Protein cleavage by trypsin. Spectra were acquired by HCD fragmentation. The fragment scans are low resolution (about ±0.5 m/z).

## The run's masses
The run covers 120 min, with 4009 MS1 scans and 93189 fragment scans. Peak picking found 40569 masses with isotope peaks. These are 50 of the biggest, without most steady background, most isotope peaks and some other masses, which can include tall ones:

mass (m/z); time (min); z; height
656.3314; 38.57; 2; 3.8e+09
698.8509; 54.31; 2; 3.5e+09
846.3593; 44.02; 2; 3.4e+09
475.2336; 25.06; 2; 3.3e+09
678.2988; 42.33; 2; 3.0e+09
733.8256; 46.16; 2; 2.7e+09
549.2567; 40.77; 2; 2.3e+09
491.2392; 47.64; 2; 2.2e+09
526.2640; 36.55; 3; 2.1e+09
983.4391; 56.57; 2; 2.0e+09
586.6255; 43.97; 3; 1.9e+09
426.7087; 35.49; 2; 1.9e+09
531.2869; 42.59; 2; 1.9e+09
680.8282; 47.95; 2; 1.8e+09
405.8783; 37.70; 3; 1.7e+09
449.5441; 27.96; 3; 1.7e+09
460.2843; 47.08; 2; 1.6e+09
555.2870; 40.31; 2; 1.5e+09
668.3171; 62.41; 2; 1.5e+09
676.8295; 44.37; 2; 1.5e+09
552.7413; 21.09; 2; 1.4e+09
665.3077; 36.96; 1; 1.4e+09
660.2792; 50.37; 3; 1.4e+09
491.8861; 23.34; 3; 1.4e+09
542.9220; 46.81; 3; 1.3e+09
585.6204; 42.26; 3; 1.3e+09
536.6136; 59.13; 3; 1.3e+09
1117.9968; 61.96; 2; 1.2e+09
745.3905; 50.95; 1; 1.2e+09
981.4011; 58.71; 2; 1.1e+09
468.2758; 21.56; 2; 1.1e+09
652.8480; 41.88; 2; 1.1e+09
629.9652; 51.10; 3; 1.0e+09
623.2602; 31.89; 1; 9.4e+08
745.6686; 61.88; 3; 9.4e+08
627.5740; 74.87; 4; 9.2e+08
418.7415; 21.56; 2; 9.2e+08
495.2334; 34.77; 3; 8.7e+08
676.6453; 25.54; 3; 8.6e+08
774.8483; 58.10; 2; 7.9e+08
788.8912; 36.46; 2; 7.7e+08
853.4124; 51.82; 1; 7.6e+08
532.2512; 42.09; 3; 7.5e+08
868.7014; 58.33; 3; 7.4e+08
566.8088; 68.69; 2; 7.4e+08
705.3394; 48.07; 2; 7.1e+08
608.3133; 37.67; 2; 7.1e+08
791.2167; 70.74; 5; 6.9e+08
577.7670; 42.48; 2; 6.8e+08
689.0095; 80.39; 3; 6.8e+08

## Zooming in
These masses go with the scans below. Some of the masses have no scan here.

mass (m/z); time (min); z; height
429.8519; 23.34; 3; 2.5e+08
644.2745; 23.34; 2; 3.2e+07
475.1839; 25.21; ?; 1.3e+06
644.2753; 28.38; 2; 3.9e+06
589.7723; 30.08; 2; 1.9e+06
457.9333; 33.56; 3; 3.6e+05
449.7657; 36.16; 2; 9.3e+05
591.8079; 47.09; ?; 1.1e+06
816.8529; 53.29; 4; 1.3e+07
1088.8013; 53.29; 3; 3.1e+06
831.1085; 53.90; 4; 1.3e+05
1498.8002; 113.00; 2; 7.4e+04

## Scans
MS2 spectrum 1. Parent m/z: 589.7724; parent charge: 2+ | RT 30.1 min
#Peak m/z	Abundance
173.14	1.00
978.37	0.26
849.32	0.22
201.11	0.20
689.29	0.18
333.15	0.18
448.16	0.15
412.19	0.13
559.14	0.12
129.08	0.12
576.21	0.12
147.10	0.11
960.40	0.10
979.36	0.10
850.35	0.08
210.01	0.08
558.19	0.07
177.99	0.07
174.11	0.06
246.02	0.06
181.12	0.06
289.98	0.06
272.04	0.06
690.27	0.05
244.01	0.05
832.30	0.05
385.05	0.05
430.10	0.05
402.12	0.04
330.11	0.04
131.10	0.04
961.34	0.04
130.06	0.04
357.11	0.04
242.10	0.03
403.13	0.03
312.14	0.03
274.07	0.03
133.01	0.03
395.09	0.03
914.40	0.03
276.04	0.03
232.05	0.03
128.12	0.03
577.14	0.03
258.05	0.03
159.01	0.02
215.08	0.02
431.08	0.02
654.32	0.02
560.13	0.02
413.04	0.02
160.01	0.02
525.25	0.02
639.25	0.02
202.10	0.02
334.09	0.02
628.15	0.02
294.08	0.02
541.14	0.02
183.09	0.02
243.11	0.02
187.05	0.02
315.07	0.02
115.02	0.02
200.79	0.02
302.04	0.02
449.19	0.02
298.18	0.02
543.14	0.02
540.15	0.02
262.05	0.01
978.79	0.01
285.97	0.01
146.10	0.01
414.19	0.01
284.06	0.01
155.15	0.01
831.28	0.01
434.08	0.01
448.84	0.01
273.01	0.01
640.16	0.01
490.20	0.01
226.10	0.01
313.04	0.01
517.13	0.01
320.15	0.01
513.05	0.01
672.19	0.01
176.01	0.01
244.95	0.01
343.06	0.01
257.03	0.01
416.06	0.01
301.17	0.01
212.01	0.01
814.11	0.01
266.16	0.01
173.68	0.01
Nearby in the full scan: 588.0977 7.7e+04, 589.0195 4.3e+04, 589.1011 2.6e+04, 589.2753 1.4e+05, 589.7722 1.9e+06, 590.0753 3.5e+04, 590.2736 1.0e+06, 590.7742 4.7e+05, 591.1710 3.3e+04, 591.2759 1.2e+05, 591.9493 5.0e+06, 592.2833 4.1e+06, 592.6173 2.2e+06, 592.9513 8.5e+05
Ions assigned: y_1 +K 147.10, y_2 +E 276.04, y_3 +G 333.15, y_4 +D 448.16, y_5 +Q 576.21, y_6 +L 689.29, y_7 +C[Carbamidomethyl] 849.32, y_8 +E 978.37, b_2 +SL 201.11, b_3 +E 330.11, y_1-18 129.08, y_2-18 258.05, y_4-18 430.10, y_5-18 558.19, y_5-17 559.14, y_7-17 832.30, y_8-18 960.40, b_3-18 312.14, a_2 173.14, y_5-17 isotope 560.13, y_5 isotope 577.14, y_6 isotope 690.27, y_7 isotope 850.35
Best hit: SLEC[Carbamidomethyl]LQDGEK
Est. probability: 99%

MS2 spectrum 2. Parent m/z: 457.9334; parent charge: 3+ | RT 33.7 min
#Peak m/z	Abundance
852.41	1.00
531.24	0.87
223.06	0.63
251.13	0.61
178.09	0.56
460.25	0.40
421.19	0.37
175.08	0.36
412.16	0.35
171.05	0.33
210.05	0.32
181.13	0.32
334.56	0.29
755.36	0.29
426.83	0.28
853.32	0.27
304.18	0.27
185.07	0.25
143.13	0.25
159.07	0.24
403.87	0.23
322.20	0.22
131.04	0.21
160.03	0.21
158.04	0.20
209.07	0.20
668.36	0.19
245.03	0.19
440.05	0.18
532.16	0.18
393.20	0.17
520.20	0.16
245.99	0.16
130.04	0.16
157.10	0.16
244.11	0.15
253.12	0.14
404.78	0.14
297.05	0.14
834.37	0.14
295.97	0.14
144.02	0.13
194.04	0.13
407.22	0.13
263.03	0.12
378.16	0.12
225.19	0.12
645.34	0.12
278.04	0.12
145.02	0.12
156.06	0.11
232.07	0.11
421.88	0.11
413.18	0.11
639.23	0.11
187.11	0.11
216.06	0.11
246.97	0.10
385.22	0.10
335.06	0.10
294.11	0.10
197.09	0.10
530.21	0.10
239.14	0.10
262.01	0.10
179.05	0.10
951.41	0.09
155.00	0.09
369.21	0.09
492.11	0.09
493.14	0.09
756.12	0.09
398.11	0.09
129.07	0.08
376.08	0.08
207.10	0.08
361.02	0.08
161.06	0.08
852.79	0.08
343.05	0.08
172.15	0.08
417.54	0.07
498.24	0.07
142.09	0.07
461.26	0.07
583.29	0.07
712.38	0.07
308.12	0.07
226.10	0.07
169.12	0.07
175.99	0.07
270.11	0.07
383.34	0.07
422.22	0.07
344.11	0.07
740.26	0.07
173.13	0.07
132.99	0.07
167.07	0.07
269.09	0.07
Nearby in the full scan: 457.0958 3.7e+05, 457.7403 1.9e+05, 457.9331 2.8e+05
Ions assigned: y_1 +R 175.08, y_2 +S 262.01, y_3^2 +V 181.13, y_4 +V 460.25, y_5 +A 531.24, y_6 +H 668.36, y_6^2 334.56, y_7 +S 755.36, y_7^2 378.16, y_8 +P 852.41, y_8^2 426.83, y_9 +V 951.41, b_2 +HL 251.13, b_3 +A 322.20, b_5 +VV 520.20, y_1-18 157.10, y_1-17 158.04, y_2-18 244.11, a_2 223.06, a_3 294.11, y_12^3 or b_8-18^2 412.16, b_4 or b_8^2 421.19, y_4 isotope 461.26, y_5 isotope 532.16
Best hit: HLAVVPSHAVVSR
Est. probability: 99%

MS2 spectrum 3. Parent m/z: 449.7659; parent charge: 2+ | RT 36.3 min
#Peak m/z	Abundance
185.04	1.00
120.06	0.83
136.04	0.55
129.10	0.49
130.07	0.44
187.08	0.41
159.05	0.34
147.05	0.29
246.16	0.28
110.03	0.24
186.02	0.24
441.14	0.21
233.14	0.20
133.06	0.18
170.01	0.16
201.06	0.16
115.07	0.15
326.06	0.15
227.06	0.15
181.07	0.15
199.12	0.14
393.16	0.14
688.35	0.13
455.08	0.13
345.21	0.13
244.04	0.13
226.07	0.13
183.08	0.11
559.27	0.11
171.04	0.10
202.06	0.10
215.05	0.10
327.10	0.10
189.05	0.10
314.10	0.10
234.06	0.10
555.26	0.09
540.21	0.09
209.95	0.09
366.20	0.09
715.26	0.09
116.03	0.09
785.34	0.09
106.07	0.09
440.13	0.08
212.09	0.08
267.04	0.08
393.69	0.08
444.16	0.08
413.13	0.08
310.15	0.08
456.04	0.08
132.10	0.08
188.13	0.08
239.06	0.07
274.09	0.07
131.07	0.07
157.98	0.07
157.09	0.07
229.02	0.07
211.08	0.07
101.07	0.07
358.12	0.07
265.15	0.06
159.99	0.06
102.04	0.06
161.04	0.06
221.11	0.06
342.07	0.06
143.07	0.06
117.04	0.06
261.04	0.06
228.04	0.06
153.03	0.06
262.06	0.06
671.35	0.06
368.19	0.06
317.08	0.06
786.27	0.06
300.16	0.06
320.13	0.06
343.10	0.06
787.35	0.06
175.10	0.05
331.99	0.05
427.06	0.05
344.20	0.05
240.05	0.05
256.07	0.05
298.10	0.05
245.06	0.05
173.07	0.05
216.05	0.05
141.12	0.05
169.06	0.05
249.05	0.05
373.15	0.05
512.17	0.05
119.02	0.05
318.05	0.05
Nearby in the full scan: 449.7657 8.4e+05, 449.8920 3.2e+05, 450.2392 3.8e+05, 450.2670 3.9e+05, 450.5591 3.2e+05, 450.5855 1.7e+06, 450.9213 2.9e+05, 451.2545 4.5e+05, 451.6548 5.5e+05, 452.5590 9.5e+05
Ions assigned: y_1 +K 147.05, y_2 +V 246.16, y_3 +V 345.21, y_4 +V 444.16, y_5 +N[Deamidated] 559.27, y_6 +E 688.35, y_7 +P 785.34, y_7^2 393.16, b_4 455.08, y_1-18 129.10, y_6-17 671.35, a_2 183.08, y_7 isotope 786.27
Best hit: LPEN[Deamidated]VVVK
Est. probability: 90%

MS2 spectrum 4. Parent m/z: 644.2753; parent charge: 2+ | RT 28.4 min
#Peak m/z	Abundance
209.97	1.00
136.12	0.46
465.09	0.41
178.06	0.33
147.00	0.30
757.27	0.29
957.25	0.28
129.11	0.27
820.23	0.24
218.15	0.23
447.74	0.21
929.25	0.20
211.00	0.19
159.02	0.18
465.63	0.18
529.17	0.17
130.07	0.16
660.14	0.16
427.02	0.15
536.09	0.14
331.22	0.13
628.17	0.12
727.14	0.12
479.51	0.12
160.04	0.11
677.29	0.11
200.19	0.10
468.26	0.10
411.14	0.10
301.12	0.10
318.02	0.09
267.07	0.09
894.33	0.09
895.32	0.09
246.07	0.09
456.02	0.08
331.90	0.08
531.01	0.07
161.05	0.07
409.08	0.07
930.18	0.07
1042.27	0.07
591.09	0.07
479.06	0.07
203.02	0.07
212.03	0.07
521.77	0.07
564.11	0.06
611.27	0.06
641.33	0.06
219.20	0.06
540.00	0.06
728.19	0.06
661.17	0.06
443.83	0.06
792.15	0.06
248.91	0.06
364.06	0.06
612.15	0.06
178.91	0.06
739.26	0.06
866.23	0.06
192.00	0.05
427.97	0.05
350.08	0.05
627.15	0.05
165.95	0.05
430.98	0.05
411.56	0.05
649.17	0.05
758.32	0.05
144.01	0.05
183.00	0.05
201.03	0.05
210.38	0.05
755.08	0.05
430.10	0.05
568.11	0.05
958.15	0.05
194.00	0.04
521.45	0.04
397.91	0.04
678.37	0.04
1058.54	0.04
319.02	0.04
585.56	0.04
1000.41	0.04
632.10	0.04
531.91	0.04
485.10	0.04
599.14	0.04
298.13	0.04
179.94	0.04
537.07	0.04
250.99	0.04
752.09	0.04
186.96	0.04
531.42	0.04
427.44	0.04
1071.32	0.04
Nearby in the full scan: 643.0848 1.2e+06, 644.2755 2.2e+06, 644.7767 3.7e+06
Ions assigned: y_1 +K 147.00, y_2 +A 218.15, y_3 +L 331.22, y_4 +H 468.26, y_5 +C[Carbamidomethyl] 628.17, y_6 +E 757.27, y_7 +H 894.33, y_7^2 447.74, y_8^2 +Y 529.17, b_5 660.14, b_6 +C[Carbamidomethyl] 820.23, b_7 +H 957.25, y_1-18 129.11, y_5-17 611.27, y_6-18 739.26, a_2 203.02, a_6 792.15, a_7 929.25, imm(Y) 136.12, b_5 isotope 661.17, y_6 isotope 758.32, b_7 isotope 958.15
Best hit: DDYHEC[Carbamidomethyl]HLAK
Est. probability: 99%

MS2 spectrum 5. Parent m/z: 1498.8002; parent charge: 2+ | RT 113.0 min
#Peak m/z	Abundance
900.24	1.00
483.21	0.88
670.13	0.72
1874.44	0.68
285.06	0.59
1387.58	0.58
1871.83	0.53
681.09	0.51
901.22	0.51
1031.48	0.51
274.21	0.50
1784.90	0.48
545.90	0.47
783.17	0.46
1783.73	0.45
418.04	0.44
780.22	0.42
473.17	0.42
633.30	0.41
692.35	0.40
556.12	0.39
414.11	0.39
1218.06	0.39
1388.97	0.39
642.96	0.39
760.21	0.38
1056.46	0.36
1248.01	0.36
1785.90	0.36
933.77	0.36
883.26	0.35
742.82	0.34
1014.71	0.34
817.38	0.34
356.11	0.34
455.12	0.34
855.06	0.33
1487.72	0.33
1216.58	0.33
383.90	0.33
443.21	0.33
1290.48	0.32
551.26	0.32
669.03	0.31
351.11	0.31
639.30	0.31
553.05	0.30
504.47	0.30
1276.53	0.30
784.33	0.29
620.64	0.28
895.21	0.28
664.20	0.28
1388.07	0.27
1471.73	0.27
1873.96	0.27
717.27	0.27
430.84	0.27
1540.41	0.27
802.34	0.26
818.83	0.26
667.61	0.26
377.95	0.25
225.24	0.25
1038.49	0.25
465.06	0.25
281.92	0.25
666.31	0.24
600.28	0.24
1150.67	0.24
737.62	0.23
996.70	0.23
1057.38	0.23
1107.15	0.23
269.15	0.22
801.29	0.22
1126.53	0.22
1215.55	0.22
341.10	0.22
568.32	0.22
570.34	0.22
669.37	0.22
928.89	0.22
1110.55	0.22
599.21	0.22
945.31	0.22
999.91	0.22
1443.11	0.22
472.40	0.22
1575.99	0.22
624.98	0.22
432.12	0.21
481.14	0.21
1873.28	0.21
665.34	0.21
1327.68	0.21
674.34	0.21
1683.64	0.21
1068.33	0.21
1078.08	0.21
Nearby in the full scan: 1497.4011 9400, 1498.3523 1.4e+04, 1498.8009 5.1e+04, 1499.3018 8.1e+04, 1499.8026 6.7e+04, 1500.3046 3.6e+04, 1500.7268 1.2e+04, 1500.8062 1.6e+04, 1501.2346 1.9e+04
Ions assigned: y_3 +EQR 432.12, y_7 760.21, y_10 +SAL 1031.48, y_12 +AL 1215.55, y_14 +AT 1387.58, y_18 1783.73, b_4 418.04, b_8 801.29, b_9 +V 900.24, y_2-18 285.06, b_8-18 783.17, b_9-17 883.26, b_11 or y_11-18 1126.53, b_8-18 isotope 784.33, b_9 isotope 901.22, y_18 isotope 1784.90
Best hit: [Carbamidomethyl]-SGESPTANVLLSPLSVATALSALSLGAEQR
Est. probability: 30%
Not ruled out: SGE[Carbamidomethyl]SPTANVLLSPLSVATALSALSLGAEQR (5%); something else (65%)
Positional isomers that this scan does not fully resolve.

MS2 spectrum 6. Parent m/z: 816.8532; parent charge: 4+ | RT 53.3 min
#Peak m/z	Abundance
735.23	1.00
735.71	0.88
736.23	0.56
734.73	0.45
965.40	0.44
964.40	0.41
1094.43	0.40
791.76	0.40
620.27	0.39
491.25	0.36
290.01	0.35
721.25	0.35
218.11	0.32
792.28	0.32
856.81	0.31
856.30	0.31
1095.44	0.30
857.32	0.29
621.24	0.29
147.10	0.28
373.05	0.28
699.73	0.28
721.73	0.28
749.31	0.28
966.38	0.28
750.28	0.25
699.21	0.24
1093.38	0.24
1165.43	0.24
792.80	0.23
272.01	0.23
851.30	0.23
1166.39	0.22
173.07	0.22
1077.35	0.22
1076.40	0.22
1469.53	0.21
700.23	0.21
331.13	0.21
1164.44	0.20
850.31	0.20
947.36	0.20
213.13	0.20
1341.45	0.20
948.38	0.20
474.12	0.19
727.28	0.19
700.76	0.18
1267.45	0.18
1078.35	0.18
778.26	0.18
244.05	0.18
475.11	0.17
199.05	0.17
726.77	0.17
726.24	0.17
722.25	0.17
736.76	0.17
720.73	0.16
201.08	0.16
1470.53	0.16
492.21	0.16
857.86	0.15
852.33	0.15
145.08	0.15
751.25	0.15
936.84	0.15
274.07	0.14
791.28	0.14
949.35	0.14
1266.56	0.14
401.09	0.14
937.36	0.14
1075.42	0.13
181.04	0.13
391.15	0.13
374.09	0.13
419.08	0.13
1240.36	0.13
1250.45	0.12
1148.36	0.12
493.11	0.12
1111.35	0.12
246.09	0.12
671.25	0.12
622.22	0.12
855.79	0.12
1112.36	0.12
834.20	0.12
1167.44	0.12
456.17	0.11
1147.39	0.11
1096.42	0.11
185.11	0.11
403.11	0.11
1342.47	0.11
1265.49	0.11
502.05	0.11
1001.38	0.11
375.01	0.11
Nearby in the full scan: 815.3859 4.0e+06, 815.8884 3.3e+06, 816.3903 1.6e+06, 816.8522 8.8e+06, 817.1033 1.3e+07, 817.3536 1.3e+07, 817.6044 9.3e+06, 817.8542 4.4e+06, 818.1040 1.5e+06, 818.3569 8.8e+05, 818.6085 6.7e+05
Ions assigned: y_1 +K 147.10, y_2 +A 218.11, y_4 +C[Carbamidomethyl]I 491.25, y_4^2 246.09, y_5 +E 620.27, y_6 +E 749.31, y_7 +T 850.31, y_8 +N 964.40, y_9 +E 1093.38, y_10 +A 1164.44, y_11 +T 1265.49, b_13^2 735.23, b_14^2 +I 791.76, b_15^2 +E 856.30, y_2-17 201.08, y_8-17 947.36, y_9-18 1075.42, y_9-17 1076.40, b_2-17 213.13, y_3 or b_5^2 331.13, y_4 isotope 492.21
Best hit: TKC[Carbamidomethyl]DRWSGFSDGAIEC[Carbamidomethyl]ETAENTEEC[Carbamidomethyl]IAK
Est. probability: 99%

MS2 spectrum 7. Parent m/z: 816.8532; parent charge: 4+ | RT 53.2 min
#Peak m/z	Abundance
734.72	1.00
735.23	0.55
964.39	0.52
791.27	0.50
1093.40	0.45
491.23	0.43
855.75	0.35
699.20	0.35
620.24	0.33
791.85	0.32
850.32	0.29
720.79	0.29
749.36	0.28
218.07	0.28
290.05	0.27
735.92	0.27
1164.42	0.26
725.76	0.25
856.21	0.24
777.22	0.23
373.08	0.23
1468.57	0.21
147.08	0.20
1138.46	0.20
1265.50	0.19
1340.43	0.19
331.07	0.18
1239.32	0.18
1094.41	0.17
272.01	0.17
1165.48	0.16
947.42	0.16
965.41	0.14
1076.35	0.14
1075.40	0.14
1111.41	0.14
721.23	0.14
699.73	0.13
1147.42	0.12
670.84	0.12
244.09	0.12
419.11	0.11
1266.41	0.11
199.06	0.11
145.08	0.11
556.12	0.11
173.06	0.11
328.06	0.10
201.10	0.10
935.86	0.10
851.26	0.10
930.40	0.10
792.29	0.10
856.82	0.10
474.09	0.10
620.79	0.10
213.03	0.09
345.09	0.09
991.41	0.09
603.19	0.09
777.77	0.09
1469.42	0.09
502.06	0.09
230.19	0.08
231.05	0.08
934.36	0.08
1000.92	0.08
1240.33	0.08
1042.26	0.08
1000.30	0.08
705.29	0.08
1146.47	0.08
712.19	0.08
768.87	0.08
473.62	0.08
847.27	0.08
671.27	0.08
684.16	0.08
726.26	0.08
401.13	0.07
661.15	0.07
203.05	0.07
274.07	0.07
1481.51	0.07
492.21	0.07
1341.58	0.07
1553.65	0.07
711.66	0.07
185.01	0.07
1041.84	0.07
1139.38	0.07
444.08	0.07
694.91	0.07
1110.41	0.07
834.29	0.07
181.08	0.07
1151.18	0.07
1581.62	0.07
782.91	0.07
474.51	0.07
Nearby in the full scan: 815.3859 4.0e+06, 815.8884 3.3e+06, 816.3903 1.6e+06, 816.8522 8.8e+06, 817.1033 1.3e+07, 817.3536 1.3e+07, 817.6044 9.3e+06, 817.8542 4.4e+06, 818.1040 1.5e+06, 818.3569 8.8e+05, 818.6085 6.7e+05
The same precursor as scan 6 and at about the same time. The peaks in common include that scan's y_4, y_5, y_6, y_7, y_8, y_9, y_10 and y_11.
Ions assigned: y_1 +K 147.08, y_2 +A 218.07, y_4 +C[Carbamidomethyl]I 491.23, y_5 +E 620.24, y_6 +E 749.36, y_7 +T 850.32, y_8 +N 964.39, y_9 +E 1093.40, y_10 +A 1164.42, y_11 +T 1265.50, y_13^2 +C[Carbamidomethyl]E 777.77, b_2 +TK 230.19, b_5 +C[Carbamidomethyl]DR 661.15, b_8 +WSG 991.41, b_9 +F 1138.46, b_11 +SD 1340.43, b_11^2 670.84, b_12^2 +G 699.20, b_13 +A 1468.57, b_13^2 734.72, b_14 +I 1581.62, b_14^2 791.27, b_15^2 +E 855.75, b_16^2 +C[Carbamidomethyl] 935.86, b_17^2 +E 1000.30, b_20^2 +TAE 1151.18, y_2-17 201.10, y_5-17 603.19, y_9-18 1075.40, y_9-17 1076.35, y_10-18 1146.47, y_10-17 1147.42, b_2-17 213.03, b_3-17 373.08, b_18-18^2 1041.84, b_5^2 or y_3 331.07, b_7 or y_16^2 934.36, y_4 isotope 492.21, y_7 isotope 851.26, y_8 isotope 965.41, y_9 isotope 1094.41, b_9 isotope 1139.38, y_10 isotope 1165.48, y_11 isotope 1266.41, b_11 isotope 1341.58, b_13 isotope 1469.42
Best hit: TKC[Carbamidomethyl]DRWSGFSDGAIEC[Carbamidomethyl]ETAENTEEC[Carbamidomethyl]IAK
Est. probability: 99%

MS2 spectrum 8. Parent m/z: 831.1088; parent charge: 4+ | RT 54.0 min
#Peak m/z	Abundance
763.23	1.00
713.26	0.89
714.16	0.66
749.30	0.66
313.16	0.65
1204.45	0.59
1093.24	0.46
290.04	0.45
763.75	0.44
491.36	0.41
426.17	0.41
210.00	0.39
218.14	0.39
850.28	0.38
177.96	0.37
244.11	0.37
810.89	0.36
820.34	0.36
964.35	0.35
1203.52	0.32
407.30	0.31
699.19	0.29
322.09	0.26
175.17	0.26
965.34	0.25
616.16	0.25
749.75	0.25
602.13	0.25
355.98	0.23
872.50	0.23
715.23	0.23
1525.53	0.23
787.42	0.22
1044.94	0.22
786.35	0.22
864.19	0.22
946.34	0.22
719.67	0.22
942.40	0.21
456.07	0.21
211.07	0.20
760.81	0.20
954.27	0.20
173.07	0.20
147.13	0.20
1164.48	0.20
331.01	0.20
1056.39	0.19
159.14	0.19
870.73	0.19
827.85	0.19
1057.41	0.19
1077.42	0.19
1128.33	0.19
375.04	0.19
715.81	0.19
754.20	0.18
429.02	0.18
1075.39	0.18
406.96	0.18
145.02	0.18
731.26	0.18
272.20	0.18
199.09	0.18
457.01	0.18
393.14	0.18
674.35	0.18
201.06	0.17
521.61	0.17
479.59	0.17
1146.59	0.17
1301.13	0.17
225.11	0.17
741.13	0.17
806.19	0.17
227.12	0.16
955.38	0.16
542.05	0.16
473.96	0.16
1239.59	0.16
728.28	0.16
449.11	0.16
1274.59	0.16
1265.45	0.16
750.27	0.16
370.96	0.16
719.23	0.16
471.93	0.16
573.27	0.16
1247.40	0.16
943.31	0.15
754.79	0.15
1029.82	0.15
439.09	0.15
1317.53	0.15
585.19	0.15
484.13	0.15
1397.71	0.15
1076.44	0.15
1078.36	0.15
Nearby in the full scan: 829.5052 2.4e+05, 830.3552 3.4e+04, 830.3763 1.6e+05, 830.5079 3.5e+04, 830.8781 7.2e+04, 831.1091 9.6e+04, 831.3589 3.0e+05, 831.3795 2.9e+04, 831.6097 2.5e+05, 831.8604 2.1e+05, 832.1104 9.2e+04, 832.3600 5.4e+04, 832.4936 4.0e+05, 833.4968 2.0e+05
Relative to scan 6, this peptide measures about 57.02 Da heavier. The peaks in common include scan 6's y_2, y_4, y_6, y_7, y_8, y_9, y_10 and y_11. Moved by the same mass, divided by the ion's charge: that scan's b_14^2 to 820.34.
Ions assigned: y_1 +K 147.13, y_2 +A 218.14, y_3 +I 331.01, y_4 +C[Carbamidomethyl] 491.36, y_6 +EE 749.30, y_7 +T 850.28, y_8 +N 964.35, y_9 +E 1093.24, y_10 +A 1164.48, y_11 +T 1265.45, b_11 1397.71, b_11^2 699.19, b_13 +GA 1525.53, b_13^2 763.23, b_14^2 +I 820.34, y_2-17 201.06, y_3-18 313.16, y_6-18 731.26, y_8-18 946.34, y_9-18 1075.39, y_11-18 1247.40, b_14-18^2 810.89, y_8 isotope 965.34, y_9-18 isotope 1076.44
Best hit: [Carbamidomethyl]-TKC[Carbamidomethyl]DRWSGFSDGAIEC[Carbamidomethyl]ETAENTEEC[Carbamidomethyl]IAK
Est. probability: 50%
Not ruled out: TKC[Carbamidomethyl]DRWSGFSD[Carbamidomethyl]GAIEC[Carbamidomethyl]ETAENTEEC[Carbamidomethyl]IAK (5%); TKC[Carbamidomethyl]D[Carbamidomethyl]RWSGFSDGAIEC[Carbamidomethyl]ETAENTEEC[Carbamidomethyl]IAK (5%); something else (40%)
Positional isomers that this scan does not fully resolve.

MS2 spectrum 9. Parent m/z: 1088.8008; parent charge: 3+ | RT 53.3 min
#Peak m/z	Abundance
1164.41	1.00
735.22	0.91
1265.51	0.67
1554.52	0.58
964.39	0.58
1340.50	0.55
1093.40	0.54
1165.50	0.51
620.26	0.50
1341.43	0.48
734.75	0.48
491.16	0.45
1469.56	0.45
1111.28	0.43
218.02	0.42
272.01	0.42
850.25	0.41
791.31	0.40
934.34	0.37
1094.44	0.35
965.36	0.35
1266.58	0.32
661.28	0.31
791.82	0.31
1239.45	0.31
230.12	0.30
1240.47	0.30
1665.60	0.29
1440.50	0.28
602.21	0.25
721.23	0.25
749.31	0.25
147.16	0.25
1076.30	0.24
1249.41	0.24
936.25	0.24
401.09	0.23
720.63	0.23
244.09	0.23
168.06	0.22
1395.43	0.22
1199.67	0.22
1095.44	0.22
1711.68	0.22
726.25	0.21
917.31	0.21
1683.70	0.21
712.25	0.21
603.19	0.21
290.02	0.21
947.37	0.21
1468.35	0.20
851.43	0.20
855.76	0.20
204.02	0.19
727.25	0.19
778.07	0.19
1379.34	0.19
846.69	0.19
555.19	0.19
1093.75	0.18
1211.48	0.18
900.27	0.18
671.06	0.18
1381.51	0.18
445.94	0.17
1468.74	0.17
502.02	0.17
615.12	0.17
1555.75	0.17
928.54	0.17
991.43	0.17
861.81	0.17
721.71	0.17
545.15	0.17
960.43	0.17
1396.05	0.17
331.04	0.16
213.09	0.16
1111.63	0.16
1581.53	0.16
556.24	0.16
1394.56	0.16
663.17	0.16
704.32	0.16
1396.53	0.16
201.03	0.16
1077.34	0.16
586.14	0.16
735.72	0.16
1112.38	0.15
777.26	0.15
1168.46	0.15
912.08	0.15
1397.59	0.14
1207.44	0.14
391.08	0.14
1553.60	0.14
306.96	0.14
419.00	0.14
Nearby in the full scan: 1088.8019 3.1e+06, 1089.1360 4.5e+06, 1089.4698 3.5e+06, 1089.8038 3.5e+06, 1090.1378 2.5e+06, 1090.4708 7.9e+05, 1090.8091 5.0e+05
Same neutral mass as scan 6, in a different charge state and at about the same time. The peaks in common include that scan's y_4, y_5, y_6, y_7, y_8, y_9, y_10 and y_11.
Ions assigned: y_1 +K 147.16, y_2 +A 218.02, y_4 +C[Carbamidomethyl]I 491.16, y_5 +E 620.26, y_6 +E 749.31, y_7 +T 850.25, y_8 +N 964.39, y_9 +E 1093.40, y_10 +A 1164.41, y_11 +T 1265.51, y_12 +E 1394.56, y_13 +C[Carbamidomethyl] 1554.52, y_14 +E 1683.70, b_2 +TK 230.12, b_5 +C[Carbamidomethyl]DR 661.28, b_11 1340.50, b_13^2 +GA 735.22, b_14^2 +I 791.31, b_15^2 +E 855.76, y_2-17 201.03, y_5-18 602.21, y_8-17 947.37, y_14-18 1665.60, b_2-17 213.09, b_7-17 917.31, b_10-18 1207.44, b_22-18^2 1249.41, b_5^2 or y_3 331.04, b_7 or y_16^2 934.34, b_8 or b_17-18^2 991.43, y_7 isotope 851.43, y_8 isotope 965.36, y_10 isotope 1165.50, y_11 isotope 1266.58, b_11 isotope 1341.43
Best hit: TKC[Carbamidomethyl]DRWSGFSDGAIEC[Carbamidomethyl]ETAENTEEC[Carbamidomethyl]IAK
Est. probability: 99%

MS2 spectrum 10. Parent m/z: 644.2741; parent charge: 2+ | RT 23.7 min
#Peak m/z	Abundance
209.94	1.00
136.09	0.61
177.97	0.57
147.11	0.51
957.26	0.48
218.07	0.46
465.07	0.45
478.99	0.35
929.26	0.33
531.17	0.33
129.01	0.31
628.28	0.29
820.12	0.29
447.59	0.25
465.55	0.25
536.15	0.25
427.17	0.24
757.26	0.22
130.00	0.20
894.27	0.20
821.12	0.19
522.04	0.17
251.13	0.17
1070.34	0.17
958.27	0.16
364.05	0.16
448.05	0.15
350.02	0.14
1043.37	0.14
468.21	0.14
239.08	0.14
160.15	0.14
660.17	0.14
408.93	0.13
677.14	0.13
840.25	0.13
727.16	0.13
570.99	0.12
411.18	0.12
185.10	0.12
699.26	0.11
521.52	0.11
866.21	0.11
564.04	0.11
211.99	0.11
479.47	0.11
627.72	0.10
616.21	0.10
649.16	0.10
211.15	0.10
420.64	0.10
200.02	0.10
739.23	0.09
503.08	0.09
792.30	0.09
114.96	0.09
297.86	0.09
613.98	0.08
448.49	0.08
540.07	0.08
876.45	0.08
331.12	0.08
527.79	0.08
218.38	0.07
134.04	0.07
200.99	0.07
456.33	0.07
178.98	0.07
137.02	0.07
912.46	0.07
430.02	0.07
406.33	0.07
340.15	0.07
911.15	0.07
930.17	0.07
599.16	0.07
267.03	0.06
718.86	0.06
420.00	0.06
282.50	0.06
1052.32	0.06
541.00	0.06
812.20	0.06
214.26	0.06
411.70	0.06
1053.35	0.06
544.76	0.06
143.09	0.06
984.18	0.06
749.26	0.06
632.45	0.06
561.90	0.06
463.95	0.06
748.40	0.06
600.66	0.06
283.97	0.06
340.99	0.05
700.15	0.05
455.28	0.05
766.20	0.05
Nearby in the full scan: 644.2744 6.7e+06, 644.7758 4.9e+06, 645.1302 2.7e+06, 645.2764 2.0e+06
Same precursor as scan 4, but 5 min earlier. Recurring here: that scan's b_7, y_1, y_2, y_3, y_4, y_5, y_6 and y_7.
Ions assigned: y_1 +K 147.11, y_2 +A 218.07, y_3 +L 331.12, y_4 +H 468.21, y_5 +C[Carbamidomethyl] 628.28, y_6 +E 757.26, y_7 +H 894.27, b_4 531.17, b_5 +E 660.17, b_6 +C[Carbamidomethyl] 820.12, b_7 +H 957.26, b_8 +L 1070.34, y_1-18 129.01, y_2-18 200.02, y_7-18 876.45, b_8-18 1052.32, a_4 503.08, imm(Y) 136.09, b_6 isotope 821.12, b_7 isotope 958.27
Best hit: DDYHEC[Carbamidomethyl]HLAK
Est. probability: 99%

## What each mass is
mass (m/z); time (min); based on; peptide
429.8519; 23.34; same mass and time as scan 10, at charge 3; DDYHEC[Carbamidomethyl]HLAK
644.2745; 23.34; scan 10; DDYHEC[Carbamidomethyl]HLAK
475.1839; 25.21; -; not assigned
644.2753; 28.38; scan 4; DDYHEC[Carbamidomethyl]HLAK
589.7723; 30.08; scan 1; SLEC[Carbamidomethyl]LQDGEK
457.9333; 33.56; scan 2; HLAVVPSHAVVSR
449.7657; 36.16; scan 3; LPEN[Deamidated]VVVK
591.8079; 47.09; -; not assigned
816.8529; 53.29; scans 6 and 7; TKC[Carbamidomethyl]DRWSGFSDGAIEC[Carbamidomethyl]ETAENTEEC[Carbamidomethyl]IAK
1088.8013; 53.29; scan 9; TKC[Carbamidomethyl]DRWSGFSDGAIEC[Carbamidomethyl]ETAENTEEC[Carbamidomethyl]IAK
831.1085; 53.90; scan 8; [Carbamidomethyl]-TKC[Carbamidomethyl]DRWSGFSDGAIEC[Carbamidomethyl]ETAENTEEC[Carbamidomethyl]IAK (uncertain)
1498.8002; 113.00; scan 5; [Carbamidomethyl]-SGESPTANVLLSPLSVATALSALSLGAEQR (only a guess)